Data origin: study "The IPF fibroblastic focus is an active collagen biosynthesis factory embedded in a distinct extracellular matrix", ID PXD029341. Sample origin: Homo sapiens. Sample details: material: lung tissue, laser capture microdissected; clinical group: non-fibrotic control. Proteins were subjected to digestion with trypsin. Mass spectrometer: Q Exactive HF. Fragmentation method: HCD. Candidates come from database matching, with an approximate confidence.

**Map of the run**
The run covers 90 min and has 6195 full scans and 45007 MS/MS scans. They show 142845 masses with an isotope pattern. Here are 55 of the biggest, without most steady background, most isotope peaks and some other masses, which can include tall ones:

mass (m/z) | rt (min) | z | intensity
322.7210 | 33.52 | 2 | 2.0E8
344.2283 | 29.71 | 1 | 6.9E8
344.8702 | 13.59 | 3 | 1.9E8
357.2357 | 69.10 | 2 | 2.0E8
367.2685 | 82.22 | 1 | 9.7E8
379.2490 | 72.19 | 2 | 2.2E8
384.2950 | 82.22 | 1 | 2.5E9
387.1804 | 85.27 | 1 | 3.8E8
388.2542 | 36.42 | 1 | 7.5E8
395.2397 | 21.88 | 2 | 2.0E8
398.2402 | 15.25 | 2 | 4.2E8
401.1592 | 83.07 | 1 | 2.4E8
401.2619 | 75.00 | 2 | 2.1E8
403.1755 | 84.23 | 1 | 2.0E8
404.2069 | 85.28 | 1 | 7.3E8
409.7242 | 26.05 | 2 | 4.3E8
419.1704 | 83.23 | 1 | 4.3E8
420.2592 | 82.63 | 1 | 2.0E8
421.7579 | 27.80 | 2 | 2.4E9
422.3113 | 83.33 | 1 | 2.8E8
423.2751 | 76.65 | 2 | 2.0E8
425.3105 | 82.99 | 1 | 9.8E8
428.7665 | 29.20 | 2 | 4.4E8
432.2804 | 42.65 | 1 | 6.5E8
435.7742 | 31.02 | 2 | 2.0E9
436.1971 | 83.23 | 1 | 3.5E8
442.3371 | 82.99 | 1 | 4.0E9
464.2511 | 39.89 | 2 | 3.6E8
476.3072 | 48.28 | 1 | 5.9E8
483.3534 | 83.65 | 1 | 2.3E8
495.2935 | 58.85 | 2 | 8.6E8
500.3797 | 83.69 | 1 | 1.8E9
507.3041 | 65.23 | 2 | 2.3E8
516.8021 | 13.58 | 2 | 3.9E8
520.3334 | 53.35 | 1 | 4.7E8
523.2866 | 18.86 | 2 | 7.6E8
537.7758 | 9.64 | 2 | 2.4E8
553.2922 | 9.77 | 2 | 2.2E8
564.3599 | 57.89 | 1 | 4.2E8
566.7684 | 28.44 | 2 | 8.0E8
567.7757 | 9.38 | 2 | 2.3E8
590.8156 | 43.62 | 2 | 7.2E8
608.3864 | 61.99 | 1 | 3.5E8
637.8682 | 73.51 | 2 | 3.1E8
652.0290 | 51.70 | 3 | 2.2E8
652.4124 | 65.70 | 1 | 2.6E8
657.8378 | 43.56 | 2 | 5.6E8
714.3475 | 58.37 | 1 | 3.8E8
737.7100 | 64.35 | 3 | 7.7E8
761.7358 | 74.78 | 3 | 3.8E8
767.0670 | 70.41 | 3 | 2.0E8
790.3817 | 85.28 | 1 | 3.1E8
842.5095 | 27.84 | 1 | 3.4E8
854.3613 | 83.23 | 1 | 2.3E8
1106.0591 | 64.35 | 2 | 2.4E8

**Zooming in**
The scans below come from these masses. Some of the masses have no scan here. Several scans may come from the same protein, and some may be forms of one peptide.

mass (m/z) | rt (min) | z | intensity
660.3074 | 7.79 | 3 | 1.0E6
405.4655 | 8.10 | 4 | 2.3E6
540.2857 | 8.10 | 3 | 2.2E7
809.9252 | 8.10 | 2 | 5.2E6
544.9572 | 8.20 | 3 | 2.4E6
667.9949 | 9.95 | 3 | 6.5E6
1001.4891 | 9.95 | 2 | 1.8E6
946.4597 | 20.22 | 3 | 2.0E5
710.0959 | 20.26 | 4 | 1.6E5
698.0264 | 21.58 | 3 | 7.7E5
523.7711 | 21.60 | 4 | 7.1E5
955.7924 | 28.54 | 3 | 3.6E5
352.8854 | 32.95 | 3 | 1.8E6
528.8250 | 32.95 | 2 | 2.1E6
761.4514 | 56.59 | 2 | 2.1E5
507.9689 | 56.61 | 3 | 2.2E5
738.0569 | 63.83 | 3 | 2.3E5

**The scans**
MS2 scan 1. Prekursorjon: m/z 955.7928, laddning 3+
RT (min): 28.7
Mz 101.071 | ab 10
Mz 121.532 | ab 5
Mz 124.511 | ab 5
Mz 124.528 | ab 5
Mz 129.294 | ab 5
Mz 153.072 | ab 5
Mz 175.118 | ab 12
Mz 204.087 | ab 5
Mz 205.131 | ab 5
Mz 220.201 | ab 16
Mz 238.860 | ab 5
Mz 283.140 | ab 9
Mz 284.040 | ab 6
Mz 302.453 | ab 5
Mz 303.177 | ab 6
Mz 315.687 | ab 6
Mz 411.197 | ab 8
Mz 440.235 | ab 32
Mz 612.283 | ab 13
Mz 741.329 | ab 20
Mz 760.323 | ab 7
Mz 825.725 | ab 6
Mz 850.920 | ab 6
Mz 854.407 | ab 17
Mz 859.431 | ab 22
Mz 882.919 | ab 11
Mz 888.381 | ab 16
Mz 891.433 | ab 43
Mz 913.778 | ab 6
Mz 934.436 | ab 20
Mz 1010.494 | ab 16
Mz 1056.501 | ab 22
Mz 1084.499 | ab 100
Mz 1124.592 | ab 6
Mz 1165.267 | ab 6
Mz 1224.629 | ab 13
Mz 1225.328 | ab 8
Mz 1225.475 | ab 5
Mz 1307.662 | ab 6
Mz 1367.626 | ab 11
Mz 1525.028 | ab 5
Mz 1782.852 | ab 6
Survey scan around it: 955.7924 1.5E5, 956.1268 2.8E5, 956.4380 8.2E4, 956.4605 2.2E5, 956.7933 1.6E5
Peptide: SGQSEDRQPVP[Oxidation]GQQMTLK[Formyl]IEGDHGAR (speculative); or SGQSEDRQPVPGQQM[Oxidation]TLK[Formyl]IEGDHGAR (speculative)
Same sequence; the site is what is uncertain.
Interpreted peaks (top candidate): [(175.12, "y1"), (303.18, "y3"), (440.24, "y4"), (612.28, "y6"), (741.33, "y7"), (854.41, "y8"), (1010.49, "y9"), (1224.63, "y11"), (891.43, "y16 2+"), (760.32, "b7"), (888.38, "b8"), (1084.50, "b10"), (882.92, "y16-NH3 2+"), (1056.50, "a10"), (101.07, "Imm-Q")]

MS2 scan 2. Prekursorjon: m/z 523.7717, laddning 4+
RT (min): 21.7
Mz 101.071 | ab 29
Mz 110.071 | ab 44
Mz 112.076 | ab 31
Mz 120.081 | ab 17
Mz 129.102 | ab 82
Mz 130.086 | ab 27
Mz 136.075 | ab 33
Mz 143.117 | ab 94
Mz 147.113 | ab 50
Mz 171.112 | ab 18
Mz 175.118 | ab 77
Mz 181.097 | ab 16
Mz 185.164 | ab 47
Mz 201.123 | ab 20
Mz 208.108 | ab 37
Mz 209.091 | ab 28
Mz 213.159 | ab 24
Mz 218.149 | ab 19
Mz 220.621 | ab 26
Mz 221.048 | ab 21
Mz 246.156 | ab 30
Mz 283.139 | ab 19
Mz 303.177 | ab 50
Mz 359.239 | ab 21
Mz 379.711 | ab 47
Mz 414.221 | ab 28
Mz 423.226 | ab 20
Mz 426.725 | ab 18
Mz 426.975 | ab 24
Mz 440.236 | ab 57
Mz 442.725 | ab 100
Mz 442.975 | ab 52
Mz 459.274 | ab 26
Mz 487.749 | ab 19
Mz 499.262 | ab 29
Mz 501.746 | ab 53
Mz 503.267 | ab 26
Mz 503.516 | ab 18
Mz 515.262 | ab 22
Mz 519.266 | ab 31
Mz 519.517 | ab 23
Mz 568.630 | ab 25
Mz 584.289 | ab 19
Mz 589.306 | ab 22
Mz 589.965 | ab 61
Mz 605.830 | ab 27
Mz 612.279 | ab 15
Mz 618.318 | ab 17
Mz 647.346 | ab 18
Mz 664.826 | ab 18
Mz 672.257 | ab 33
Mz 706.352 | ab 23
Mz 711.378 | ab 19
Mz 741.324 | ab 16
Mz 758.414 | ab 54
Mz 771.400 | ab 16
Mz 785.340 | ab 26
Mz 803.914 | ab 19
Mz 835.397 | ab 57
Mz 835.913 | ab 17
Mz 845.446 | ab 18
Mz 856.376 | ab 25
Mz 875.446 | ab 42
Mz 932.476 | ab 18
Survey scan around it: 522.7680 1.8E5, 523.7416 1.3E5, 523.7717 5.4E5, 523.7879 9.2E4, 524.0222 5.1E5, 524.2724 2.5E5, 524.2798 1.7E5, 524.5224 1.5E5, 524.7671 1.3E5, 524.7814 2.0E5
Peptide: QPVPGQQM[Oxidation]TLK[Methyl]IEGDHGAR (fair); or QPVP[Oxidation]GQQMTLK[Methyl]IEGDHGAR (speculative)
Same sequence; the site is what is uncertain.
Interpreted peaks (top candidate): [(175.12, "y1"), (246.16, "y2"), (303.18, "y3"), (440.24, "y4"), (220.62, "y4 2+"), (612.28, "y6"), (741.32, "y7"), (605.83, "y11 2+"), (835.91, "y15 2+"), (589.97, "y16 3+"), (442.73, "y16 4+"), (803.91, "y15-CH4SO 2+"), (875.45, "y16-H2O 2+"), (208.11, "b2-H2O"), (209.09, "b2-NH3"), (589.31, "b6-H2O"), (101.07, "a1"), (519.27, "parent-H2O 4+"), (519.52, "parent-NH3 4+"), (283.14, "internal PGQ"), (110.07, "Imm-H"), (442.98, "y16 4+ iso1")]

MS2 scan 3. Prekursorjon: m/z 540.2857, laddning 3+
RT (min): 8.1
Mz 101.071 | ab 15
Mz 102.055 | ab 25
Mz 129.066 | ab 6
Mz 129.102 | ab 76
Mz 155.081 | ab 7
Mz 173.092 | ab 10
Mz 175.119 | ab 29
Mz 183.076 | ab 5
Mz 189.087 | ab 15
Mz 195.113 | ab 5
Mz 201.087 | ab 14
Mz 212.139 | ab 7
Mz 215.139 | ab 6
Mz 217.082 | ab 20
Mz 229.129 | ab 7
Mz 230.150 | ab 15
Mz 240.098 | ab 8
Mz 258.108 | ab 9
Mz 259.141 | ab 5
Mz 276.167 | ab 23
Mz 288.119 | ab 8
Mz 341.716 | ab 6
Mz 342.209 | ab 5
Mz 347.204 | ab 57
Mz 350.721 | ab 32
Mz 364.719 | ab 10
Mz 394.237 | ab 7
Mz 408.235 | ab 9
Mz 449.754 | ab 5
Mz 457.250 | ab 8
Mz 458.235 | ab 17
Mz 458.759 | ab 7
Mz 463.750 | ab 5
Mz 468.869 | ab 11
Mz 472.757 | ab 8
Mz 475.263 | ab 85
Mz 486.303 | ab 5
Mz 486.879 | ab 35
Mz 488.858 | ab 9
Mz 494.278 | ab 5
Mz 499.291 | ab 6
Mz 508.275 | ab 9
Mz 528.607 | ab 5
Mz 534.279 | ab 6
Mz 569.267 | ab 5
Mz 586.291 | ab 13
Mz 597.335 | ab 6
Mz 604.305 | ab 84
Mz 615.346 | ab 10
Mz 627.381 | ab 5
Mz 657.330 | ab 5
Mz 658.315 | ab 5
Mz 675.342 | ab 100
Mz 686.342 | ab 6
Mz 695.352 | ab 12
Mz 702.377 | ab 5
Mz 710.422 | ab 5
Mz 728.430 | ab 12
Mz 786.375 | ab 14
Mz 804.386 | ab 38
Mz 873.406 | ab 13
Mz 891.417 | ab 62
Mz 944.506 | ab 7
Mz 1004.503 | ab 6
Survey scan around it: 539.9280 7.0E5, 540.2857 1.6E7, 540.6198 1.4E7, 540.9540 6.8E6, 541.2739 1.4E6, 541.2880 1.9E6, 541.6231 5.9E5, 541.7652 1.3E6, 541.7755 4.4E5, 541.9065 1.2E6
Peptide: TKKQELSEAEQATR (firm)
Interpreted peaks: [(175.12, "y1"), (276.17, "y2"), (347.20, "y3"), (475.26, "y4"), (604.31, "y5"), (675.34, "y6"), (804.39, "y7"), (891.42, "y8"), (1004.50, "y9"), (695.35, "y12 2+"), (230.15, "b2"), (486.30, "b4"), (615.35, "b5"), (728.43, "b6"), (364.72, "b6 2+"), (408.24, "b7 2+"), (944.51, "b8"), (472.76, "b8 2+"), (508.28, "b9 2+"), (259.14, "y2-NH3"), (457.25, "y4-H2O"), (458.24, "y4-NH3"), (229.13, "y4-H2O 2+"), (586.29, "y5-H2O"), (657.33, "y6-H2O"), (658.32, "y6-NH3"), (786.38, "y7-H2O"), (873.41, "y8-H2O"), (686.34, "y12-H2O 2+"), (212.14, "b2-H2O"), (597.34, "b5-H2O"), (710.42, "b6-H2O"), (463.75, "b8-H2O 2+"), (534.28, "parent-H2O 3+"), (155.08, "internal AT-H2O"), (173.09, "internal AT"), (183.08, "internal EA-H2O"), (189.09, "internal SE-CO"), (201.09, "internal EA"), (217.08, "internal SE"), (240.10, "internal QE-H2O"), (258.11, "internal QE"), (288.12, "internal SEA"), (499.29, "internal KQEL"), (101.07, "Imm-Q"), (102.06, "Imm-E")]

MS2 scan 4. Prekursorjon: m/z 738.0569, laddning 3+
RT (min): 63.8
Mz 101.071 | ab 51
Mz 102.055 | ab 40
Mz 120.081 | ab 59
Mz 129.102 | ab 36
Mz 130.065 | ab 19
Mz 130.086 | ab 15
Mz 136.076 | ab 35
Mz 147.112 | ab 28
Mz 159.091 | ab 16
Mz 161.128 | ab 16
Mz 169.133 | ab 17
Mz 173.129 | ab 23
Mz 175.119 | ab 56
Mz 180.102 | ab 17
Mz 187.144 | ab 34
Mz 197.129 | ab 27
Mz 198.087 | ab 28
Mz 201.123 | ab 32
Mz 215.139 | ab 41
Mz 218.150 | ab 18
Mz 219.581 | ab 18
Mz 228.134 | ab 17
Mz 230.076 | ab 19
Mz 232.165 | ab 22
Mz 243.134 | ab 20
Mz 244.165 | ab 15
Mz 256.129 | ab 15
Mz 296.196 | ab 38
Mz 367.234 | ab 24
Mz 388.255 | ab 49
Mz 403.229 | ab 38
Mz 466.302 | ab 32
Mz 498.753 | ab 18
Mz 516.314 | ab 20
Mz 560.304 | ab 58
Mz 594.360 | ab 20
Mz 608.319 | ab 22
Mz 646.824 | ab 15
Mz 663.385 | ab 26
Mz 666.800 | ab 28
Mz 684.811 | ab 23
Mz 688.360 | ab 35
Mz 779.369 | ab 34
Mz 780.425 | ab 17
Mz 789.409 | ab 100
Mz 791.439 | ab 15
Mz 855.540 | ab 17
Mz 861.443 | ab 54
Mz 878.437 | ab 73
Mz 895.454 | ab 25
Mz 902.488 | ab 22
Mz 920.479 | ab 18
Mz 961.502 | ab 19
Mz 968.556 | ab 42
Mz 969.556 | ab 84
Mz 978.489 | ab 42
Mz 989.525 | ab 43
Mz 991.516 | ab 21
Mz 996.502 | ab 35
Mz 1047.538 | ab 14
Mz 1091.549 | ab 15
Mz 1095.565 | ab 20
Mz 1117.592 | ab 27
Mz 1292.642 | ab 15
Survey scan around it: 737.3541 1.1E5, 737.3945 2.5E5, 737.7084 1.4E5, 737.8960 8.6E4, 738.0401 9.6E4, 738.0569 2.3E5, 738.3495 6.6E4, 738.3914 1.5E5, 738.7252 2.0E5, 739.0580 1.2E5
Peptide: unidentified

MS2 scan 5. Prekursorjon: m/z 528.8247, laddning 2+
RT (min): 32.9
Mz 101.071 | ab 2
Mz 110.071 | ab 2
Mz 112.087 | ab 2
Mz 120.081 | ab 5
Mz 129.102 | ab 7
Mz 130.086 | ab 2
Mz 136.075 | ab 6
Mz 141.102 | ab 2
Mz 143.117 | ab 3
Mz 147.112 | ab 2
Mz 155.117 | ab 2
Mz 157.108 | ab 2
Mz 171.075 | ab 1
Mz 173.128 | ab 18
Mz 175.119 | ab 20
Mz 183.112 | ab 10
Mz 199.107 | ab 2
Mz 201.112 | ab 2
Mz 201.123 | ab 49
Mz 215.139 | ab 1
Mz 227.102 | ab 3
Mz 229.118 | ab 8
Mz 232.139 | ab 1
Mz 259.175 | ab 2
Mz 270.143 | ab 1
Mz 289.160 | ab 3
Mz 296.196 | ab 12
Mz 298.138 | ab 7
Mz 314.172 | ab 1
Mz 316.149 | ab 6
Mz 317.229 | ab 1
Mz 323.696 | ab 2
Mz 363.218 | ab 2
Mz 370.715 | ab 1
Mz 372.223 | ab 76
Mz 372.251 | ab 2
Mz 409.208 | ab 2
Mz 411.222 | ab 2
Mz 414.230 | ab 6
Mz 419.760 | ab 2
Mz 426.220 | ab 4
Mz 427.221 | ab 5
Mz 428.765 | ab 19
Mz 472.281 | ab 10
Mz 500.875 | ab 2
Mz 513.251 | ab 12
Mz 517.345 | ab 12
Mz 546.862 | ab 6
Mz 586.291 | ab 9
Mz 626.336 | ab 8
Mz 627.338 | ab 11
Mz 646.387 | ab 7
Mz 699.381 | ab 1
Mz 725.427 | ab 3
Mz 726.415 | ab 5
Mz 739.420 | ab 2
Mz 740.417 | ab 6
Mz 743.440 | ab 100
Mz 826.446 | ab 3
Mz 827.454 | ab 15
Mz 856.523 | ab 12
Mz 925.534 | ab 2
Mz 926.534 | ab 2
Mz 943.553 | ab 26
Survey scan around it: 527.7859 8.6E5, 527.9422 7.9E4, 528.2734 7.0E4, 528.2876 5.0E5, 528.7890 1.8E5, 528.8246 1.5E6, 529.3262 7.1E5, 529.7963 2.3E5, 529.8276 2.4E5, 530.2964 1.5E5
Peptide: ISLPESLK[Methyl]R (good)
Interpreted peaks: [(175.12, "y1"), (317.23, "y2"), (517.35, "y4"), (259.18, "y4 2+"), (646.39, "y5"), (323.70, "y5 2+"), (743.44, "y6"), (372.22, "y6 2+"), (856.52, "y7"), (428.77, "y7 2+"), (943.55, "y8"), (472.28, "y8 2+"), (201.12, "b2"), (627.34, "b6"), (740.42, "b7"), (157.11, "y1-H2O"), (725.43, "y6-H2O"), (726.42, "y6-NH3"), (363.22, "y6-H2O 2+"), (419.76, "y7-H2O 2+"), (926.53, "y8-NH3"), (183.11, "b2-H2O"), (296.20, "b3-H2O"), (173.13, "a2"), (199.11, "internal PE-CO"), (227.10, "internal PE"), (427.22, "internal SLPE"), (112.09, "Imm-R-NH3")]

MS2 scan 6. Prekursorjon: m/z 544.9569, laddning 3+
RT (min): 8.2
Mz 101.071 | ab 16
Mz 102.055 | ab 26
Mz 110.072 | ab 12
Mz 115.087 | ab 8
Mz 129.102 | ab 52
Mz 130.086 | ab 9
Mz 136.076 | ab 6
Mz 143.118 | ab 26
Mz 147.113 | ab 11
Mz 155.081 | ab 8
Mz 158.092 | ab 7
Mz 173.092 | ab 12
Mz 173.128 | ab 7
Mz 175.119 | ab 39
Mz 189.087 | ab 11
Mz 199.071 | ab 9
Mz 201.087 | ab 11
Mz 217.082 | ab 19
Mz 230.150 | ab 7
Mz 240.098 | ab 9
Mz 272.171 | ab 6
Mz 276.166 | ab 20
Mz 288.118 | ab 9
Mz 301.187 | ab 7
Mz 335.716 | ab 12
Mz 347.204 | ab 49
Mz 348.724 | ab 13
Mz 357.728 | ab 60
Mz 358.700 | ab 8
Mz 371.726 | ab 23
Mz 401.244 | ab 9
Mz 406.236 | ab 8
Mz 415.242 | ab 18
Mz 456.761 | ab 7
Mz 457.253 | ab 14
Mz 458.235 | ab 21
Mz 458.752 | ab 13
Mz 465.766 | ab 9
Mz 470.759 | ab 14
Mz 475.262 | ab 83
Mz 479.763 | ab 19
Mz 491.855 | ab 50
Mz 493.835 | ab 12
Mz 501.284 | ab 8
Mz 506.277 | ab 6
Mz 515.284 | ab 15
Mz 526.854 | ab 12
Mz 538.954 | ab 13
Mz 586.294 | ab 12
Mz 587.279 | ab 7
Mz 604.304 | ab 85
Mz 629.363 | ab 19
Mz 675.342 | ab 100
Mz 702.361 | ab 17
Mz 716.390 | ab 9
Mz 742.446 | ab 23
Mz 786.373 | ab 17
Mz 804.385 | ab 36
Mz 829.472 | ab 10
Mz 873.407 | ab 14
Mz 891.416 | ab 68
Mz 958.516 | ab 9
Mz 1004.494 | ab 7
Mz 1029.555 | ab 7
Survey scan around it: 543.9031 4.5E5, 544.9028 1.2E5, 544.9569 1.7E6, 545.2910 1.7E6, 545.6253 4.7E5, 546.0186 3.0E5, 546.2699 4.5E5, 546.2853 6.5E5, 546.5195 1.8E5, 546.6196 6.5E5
Against scan 3, this peptide measures about 14.01 Da heavier. The peaks in common include that scan's y2, y3, y4, y5, y6, y7, y8 and y9. Moved by the same mass, divided by the ion's charge: scan 3's b5 to 629.36, b6 to 742.45, b6 2+ to 371.73, b7 2+ to 415.24, b8 to 958.52.
Peptide: TKK[Methyl]QELSEAEQATR (fair); or TKKQE[Methyl]LSEAEQATR (speculative)
Same sequence; the site is what is uncertain.
Interpreted peaks (top candidate): [(175.12, "y1"), (276.17, "y2"), (347.20, "y3"), (475.26, "y4"), (604.30, "y5"), (675.34, "y6"), (804.39, "y7"), (891.42, "y8"), (1004.49, "y9"), (702.36, "y12 2+"), (230.15, "b2"), (629.36, "b5"), (742.45, "b6"), (371.73, "b6 2+"), (829.47, "b7"), (415.24, "b7 2+"), (958.52, "b8"), (479.76, "b8 2+"), (1029.56, "b9"), (515.28, "b9 2+"), (158.09, "y1-NH3"), (457.25, "y4-H2O"), (458.24, "y4-NH3"), (586.29, "y5-H2O"), (587.28, "y5-NH3"), (786.37, "y7-H2O"), (873.41, "y8-H2O"), (406.24, "b7-H2O 2+"), (470.76, "b8-H2O 2+"), (506.28, "b9-H2O 2+"), (538.95, "parent-H2O 3+"), (155.08, "internal AT-H2O"), (173.09, "internal AT"), (189.09, "internal SE-CO"), (199.07, "internal SE-H2O"), (201.09, "internal EA"), (217.08, "internal SE"), (288.12, "internal SEA"), (101.07, "Imm-Q"), (102.06, "Imm-E")]

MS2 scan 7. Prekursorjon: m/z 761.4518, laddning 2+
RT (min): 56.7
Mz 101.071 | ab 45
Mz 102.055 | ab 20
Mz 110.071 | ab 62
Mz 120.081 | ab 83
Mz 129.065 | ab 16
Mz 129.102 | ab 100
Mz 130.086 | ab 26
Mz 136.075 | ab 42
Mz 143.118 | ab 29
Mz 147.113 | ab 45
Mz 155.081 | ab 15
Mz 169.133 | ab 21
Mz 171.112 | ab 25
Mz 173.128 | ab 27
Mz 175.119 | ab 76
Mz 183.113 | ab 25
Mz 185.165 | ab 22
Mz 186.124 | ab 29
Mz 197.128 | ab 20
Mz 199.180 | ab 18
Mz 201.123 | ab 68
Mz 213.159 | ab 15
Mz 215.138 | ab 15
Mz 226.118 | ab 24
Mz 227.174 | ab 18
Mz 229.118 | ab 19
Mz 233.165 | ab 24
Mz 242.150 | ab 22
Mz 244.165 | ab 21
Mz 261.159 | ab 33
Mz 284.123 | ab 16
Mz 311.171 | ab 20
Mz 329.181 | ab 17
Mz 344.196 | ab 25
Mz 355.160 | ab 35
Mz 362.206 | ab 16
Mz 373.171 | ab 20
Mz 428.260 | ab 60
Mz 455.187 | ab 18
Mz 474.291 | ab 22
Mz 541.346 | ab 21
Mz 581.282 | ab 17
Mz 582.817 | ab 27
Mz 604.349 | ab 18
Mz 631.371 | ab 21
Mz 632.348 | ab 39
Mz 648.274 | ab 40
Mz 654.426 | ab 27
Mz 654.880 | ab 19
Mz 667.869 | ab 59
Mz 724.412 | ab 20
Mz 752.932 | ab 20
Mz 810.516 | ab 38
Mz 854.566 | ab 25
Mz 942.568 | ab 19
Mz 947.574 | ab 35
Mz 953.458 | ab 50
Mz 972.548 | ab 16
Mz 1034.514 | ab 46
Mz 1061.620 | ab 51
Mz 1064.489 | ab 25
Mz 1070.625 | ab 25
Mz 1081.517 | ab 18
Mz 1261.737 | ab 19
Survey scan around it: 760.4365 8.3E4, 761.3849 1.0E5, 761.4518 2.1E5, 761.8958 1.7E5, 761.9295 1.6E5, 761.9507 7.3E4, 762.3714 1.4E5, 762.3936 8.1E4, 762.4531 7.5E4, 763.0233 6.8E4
Peptide: IFTVNHK[Formyl]LLPVGR (good)
Interpreted peaks: [(175.12, "y1"), (428.26, "y4"), (541.35, "y5"), (654.43, "y6"), (810.52, "y7"), (947.57, "y8"), (474.29, "y8 2+"), (1061.62, "y9"), (1261.74, "y11"), (631.37, "y11 2+"), (261.16, "b2"), (362.21, "b3"), (344.20, "b3-H2O"), (233.17, "a2"), (752.93, "parent-NH3 2+"), (110.07, "Imm-H"), (120.08, "Imm-F")]

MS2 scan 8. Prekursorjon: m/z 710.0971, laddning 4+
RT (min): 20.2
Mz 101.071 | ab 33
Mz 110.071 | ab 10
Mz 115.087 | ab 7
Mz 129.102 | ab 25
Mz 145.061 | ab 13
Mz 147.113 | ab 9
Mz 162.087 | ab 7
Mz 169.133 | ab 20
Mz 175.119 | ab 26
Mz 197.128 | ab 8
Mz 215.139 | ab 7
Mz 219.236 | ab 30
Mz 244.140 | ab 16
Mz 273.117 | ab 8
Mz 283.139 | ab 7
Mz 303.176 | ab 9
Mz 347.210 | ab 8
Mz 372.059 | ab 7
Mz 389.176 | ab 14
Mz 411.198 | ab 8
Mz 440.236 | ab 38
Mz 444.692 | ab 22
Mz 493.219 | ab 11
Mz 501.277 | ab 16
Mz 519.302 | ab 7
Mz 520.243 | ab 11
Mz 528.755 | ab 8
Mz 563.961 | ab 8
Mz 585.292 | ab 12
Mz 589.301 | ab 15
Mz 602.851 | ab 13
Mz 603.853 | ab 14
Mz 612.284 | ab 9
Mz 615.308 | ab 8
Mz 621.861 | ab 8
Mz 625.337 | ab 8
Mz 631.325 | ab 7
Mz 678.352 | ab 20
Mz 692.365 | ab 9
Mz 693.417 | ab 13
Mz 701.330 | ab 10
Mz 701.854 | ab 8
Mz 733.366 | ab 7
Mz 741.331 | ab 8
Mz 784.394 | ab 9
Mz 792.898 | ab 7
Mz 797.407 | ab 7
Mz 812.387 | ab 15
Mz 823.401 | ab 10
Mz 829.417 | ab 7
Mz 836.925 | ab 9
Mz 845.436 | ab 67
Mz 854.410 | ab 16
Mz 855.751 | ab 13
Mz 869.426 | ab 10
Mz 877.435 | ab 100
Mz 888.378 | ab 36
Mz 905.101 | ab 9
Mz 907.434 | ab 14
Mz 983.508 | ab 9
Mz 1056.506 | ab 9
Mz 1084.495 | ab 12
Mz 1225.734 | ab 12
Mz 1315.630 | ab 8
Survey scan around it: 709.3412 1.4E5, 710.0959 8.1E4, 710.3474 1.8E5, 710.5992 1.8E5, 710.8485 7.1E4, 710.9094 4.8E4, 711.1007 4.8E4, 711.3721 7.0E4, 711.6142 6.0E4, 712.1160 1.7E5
Peptide: SGQSEDRQPVPGQQM[Oxidation]TLKIEGDHGAR (good)
Interpreted peaks: [(175.12, "y1"), (303.18, "y3"), (440.24, "y4"), (612.28, "y6"), (741.33, "y7"), (854.41, "y8"), (877.44, "y16 2+"), (585.29, "y16 3+"), (855.75, "y23 3+"), (145.06, "b2"), (273.12, "b3"), (888.38, "b8"), (444.69, "b8 2+"), (493.22, "b9 2+"), (1084.50, "b10"), (845.44, "y16-CH4SO 2+"), (1056.51, "a10"), (283.14, "internal PGQ"), (411.20, "internal PGQQ"), (101.07, "Imm-Q"), (110.07, "Imm-H")]

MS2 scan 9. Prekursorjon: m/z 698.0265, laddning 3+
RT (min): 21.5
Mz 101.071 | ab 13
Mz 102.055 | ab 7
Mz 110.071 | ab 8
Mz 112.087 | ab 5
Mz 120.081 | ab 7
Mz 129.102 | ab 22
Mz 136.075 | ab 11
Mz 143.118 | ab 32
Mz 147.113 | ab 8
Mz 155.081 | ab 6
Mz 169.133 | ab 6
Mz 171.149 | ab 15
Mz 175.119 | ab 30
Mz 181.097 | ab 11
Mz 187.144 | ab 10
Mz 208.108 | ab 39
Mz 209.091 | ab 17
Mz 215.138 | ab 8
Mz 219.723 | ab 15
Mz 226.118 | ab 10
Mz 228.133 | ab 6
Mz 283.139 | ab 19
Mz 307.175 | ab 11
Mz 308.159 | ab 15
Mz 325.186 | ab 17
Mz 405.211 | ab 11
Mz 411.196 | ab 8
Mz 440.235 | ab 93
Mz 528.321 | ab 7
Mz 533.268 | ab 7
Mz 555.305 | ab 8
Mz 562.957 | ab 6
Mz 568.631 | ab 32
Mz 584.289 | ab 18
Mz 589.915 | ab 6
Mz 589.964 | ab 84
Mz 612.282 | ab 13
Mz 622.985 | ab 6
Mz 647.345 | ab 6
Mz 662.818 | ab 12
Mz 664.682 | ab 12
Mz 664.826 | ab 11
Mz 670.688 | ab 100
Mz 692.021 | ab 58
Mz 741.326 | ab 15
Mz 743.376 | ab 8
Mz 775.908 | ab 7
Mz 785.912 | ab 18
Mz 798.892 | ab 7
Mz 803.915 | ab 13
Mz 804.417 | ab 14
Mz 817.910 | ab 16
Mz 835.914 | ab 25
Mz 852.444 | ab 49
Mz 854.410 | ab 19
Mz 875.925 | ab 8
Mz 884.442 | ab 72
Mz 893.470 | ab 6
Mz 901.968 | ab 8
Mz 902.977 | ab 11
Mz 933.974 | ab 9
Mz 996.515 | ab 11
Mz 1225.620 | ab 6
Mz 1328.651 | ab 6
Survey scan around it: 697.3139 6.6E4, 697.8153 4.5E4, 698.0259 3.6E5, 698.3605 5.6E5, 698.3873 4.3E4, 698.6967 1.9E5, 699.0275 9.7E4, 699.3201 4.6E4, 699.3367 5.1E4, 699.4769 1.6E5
Against scan 8, the neutral mass is about 745.30 Da lighter. Shared peaks include that scan's y1, y4, y6, y7 and y8.
Peptide: QPVPGQQM[Oxidation]TLK[Methyl]IEGDHGAR (good)
Interpreted peaks: [(175.12, "y1"), (440.24, "y4"), (612.28, "y6"), (741.33, "y7"), (854.41, "y8"), (996.52, "y9"), (555.31, "y10 2+"), (743.38, "y13 2+"), (835.91, "y15 2+"), (884.44, "y16 2+"), (589.96, "y16 3+"), (933.97, "y17 2+"), (622.99, "y17 3+"), (226.12, "b2"), (325.19, "b3"), (798.89, "y14-NH3 2+"), (803.92, "y15-CH4SO 2+"), (852.44, "y16-CH4SO 2+"), (875.93, "y16-NH3 2+"), (208.11, "b2-H2O"), (209.09, "b2-NH3"), (307.18, "b3-H2O"), (308.16, "b3-NH3"), (405.21, "b4-NH3"), (817.91, "b15-H2O 2+"), (101.07, "a1"), (692.02, "parent-H2O 3+"), (155.08, "internal PG"), (187.14, "internal TL-CO"), (215.14, "internal TL"), (283.14, "internal PGQ"), (411.20, "internal PGQQ"), (102.06, "Imm-E"), (110.07, "Imm-H"), (112.09, "Imm-R-NH3"), (804.42, "y15-CH4SO 2+ iso1")]

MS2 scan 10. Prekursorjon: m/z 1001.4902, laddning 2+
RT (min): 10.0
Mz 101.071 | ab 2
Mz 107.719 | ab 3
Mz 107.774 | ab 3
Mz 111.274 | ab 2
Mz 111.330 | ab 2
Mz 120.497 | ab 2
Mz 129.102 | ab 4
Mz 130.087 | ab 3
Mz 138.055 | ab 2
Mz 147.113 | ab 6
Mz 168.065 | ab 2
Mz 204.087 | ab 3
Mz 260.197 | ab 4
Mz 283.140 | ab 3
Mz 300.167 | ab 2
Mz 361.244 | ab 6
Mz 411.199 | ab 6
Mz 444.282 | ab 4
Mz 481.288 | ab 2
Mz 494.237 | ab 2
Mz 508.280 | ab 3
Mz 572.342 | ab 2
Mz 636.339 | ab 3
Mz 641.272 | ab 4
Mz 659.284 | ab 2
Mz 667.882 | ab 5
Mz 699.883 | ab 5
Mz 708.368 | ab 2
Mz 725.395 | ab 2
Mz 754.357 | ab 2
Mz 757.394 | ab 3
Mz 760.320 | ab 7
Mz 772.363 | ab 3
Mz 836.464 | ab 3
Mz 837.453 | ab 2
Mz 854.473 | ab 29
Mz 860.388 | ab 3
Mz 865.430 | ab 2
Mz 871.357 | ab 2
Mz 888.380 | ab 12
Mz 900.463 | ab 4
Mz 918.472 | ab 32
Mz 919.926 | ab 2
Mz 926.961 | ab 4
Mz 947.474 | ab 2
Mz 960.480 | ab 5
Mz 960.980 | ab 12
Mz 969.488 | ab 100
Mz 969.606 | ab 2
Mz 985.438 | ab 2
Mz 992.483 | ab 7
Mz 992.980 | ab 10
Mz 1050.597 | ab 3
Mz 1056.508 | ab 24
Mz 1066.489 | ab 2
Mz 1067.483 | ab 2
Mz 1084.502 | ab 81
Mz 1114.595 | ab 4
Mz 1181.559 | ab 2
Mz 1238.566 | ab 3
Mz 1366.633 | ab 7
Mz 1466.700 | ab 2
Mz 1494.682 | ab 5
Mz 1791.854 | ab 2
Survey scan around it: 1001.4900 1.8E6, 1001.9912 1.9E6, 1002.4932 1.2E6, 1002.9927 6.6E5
Peptide: SGQSEDRQPVPGQQM[Oxidation]TLK (firm)
Interpreted peaks: [(147.11, "y1"), (260.20, "y2"), (361.24, "y3"), (508.28, "y4"), (636.34, "y5"), (918.47, "y8"), (1114.60, "y10"), (699.88, "y12 2+"), (757.39, "y13 2+"), (865.43, "y15 2+"), (760.32, "b7"), (888.38, "b8"), (985.44, "b9"), (1084.50, "b10"), (1181.56, "b11"), (1238.57, "b12"), (1366.63, "b13"), (1494.68, "b14"), (129.10, "y1-H2O"), (130.09, "y1-NH3"), (444.28, "y4-CH4SO"), (572.34, "y5-CH4SO"), (854.47, "y8-CH4SO"), (900.46, "y8-H2O"), (1050.60, "y10-CH4SO"), (667.88, "y12-CH4SO 2+"), (725.40, "y13-CH4SO 2+"), (871.36, "b8-NH3"), (1066.49, "b10-H2O"), (1067.48, "b10-NH3"), (1791.85, "b17-CH4SO"), (919.93, "b17-NH3 2+"), (860.39, "a8"), (1056.51, "a10"), (1466.70, "a14"), (969.49, "parent-CH4SO 2+"), (992.48, "parent-H2O 2+"), (992.98, "parent-NH3 2+"), (283.14, "internal PGQ"), (411.20, "internal PGQQ"), (481.29, "internal RQPV"), (659.28, "internal PGQQM[Oxidation]T"), (101.07, "Imm-Q")]

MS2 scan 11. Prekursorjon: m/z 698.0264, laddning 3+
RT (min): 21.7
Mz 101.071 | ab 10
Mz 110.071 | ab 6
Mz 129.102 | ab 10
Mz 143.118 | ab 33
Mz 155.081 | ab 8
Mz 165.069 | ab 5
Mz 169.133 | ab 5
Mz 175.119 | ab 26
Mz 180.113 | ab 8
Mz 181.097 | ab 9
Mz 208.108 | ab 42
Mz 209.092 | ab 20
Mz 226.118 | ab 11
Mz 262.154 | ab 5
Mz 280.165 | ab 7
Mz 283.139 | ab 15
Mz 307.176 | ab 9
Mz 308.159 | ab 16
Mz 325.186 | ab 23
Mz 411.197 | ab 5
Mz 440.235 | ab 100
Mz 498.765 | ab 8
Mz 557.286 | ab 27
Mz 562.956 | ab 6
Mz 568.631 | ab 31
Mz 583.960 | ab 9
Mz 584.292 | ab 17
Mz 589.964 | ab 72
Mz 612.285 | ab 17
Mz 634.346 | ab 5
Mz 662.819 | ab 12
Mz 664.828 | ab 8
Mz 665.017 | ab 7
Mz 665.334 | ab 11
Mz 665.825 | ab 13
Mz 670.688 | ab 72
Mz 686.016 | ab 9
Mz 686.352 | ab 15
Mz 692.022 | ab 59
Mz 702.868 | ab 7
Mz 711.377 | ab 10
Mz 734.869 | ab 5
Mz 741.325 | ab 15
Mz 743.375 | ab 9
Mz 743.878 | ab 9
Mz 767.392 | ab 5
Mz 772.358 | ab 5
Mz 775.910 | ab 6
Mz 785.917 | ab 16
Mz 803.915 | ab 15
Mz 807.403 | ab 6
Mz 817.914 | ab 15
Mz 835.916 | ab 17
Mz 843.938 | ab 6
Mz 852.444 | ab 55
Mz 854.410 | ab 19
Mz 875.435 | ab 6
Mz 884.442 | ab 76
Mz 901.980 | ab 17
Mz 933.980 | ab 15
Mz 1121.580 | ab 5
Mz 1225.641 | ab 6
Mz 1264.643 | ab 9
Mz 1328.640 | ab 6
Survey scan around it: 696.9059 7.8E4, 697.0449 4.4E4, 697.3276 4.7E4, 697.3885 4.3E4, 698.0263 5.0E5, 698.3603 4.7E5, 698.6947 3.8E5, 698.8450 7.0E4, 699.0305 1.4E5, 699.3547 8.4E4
The same precursor as scan 9 and at about the same time. Recurring here: that scan's y6, y7, y8, y13 2+, y15 2+, y16 2+, y16 3+ and y17 2+.
Peptide: QPVPGQQM[Oxidation]TLK[Methyl]IEGDHGAR (good)
Interpreted peaks: [(175.12, "y1"), (440.24, "y4"), (612.29, "y6"), (741.33, "y7"), (854.41, "y8"), (498.77, "y9 2+"), (743.38, "y13 2+"), (807.40, "y14 2+"), (835.92, "y15 2+"), (884.44, "y16 2+"), (589.96, "y16 3+"), (933.98, "y17 2+"), (226.12, "b2"), (325.19, "b3"), (711.38, "y13-CH4SO 2+"), (734.87, "y13-NH3 2+"), (803.92, "y15-CH4SO 2+"), (852.44, "y16-CH4SO 2+"), (875.44, "y16-H2O 2+"), (901.98, "y17-CH4SO 2+"), (208.11, "b2-H2O"), (209.09, "b2-NH3"), (307.18, "b3-H2O"), (308.16, "b3-NH3"), (817.91, "b15-H2O 2+"), (101.07, "a1"), (692.02, "parent-H2O 3+"), (155.08, "internal PG"), (283.14, "internal PGQ"), (411.20, "internal PGQQ"), (110.07, "Imm-H"), (743.88, "y13 2+ iso1")]

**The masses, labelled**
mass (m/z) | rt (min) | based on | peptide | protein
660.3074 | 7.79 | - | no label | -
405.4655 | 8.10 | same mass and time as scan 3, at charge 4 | TKKQELSEAEQATR | C3
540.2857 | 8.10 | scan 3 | TKKQELSEAEQATR | C3
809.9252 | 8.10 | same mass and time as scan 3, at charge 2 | TKKQELSEAEQATR | C3
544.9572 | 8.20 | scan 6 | TKK[Methyl]QELSEAEQATR (site uncertain) | C3
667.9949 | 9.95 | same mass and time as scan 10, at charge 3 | SGQSEDRQPVPGQQM[Oxidation]TLK | C3
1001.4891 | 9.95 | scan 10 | SGQSEDRQPVPGQQM[Oxidation]TLK | C3
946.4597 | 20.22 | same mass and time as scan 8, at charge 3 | SGQSEDRQPVPGQQM[Oxidation]TLKIEGDHGAR | C3
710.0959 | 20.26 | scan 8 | SGQSEDRQPVPGQQM[Oxidation]TLKIEGDHGAR | C3
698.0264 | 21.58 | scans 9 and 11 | QPVPGQQM[Oxidation]TLK[Methyl]IEGDHGAR | C3
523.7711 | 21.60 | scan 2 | QPVPGQQM[Oxidation]TLK[Methyl]IEGDHGAR (site uncertain) | C3
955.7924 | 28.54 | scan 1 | SGQSEDRQPVP[Oxidation]GQQMTLK[Formyl]IEGDHGAR (only a guess) | C3, if the peptide is right
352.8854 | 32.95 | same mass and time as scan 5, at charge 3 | ISLPESLK[Methyl]R | C3
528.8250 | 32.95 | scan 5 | ISLPESLK[Methyl]R | C3
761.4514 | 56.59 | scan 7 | IFTVNHK[Formyl]LLPVGR | C3
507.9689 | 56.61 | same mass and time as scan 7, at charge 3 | IFTVNHK[Formyl]LLPVGR | C3
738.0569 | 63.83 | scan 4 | no label | -

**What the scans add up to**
- Scans 2, 3, 5, 6, 7, 8, 9, 10 and 11: 6 peptides of Complement C3 (C3, P01024). These scans cover residues 149-161, 282-290, 426-439 and 567-592 of its 1663 residues. Scan 1 may belong here too.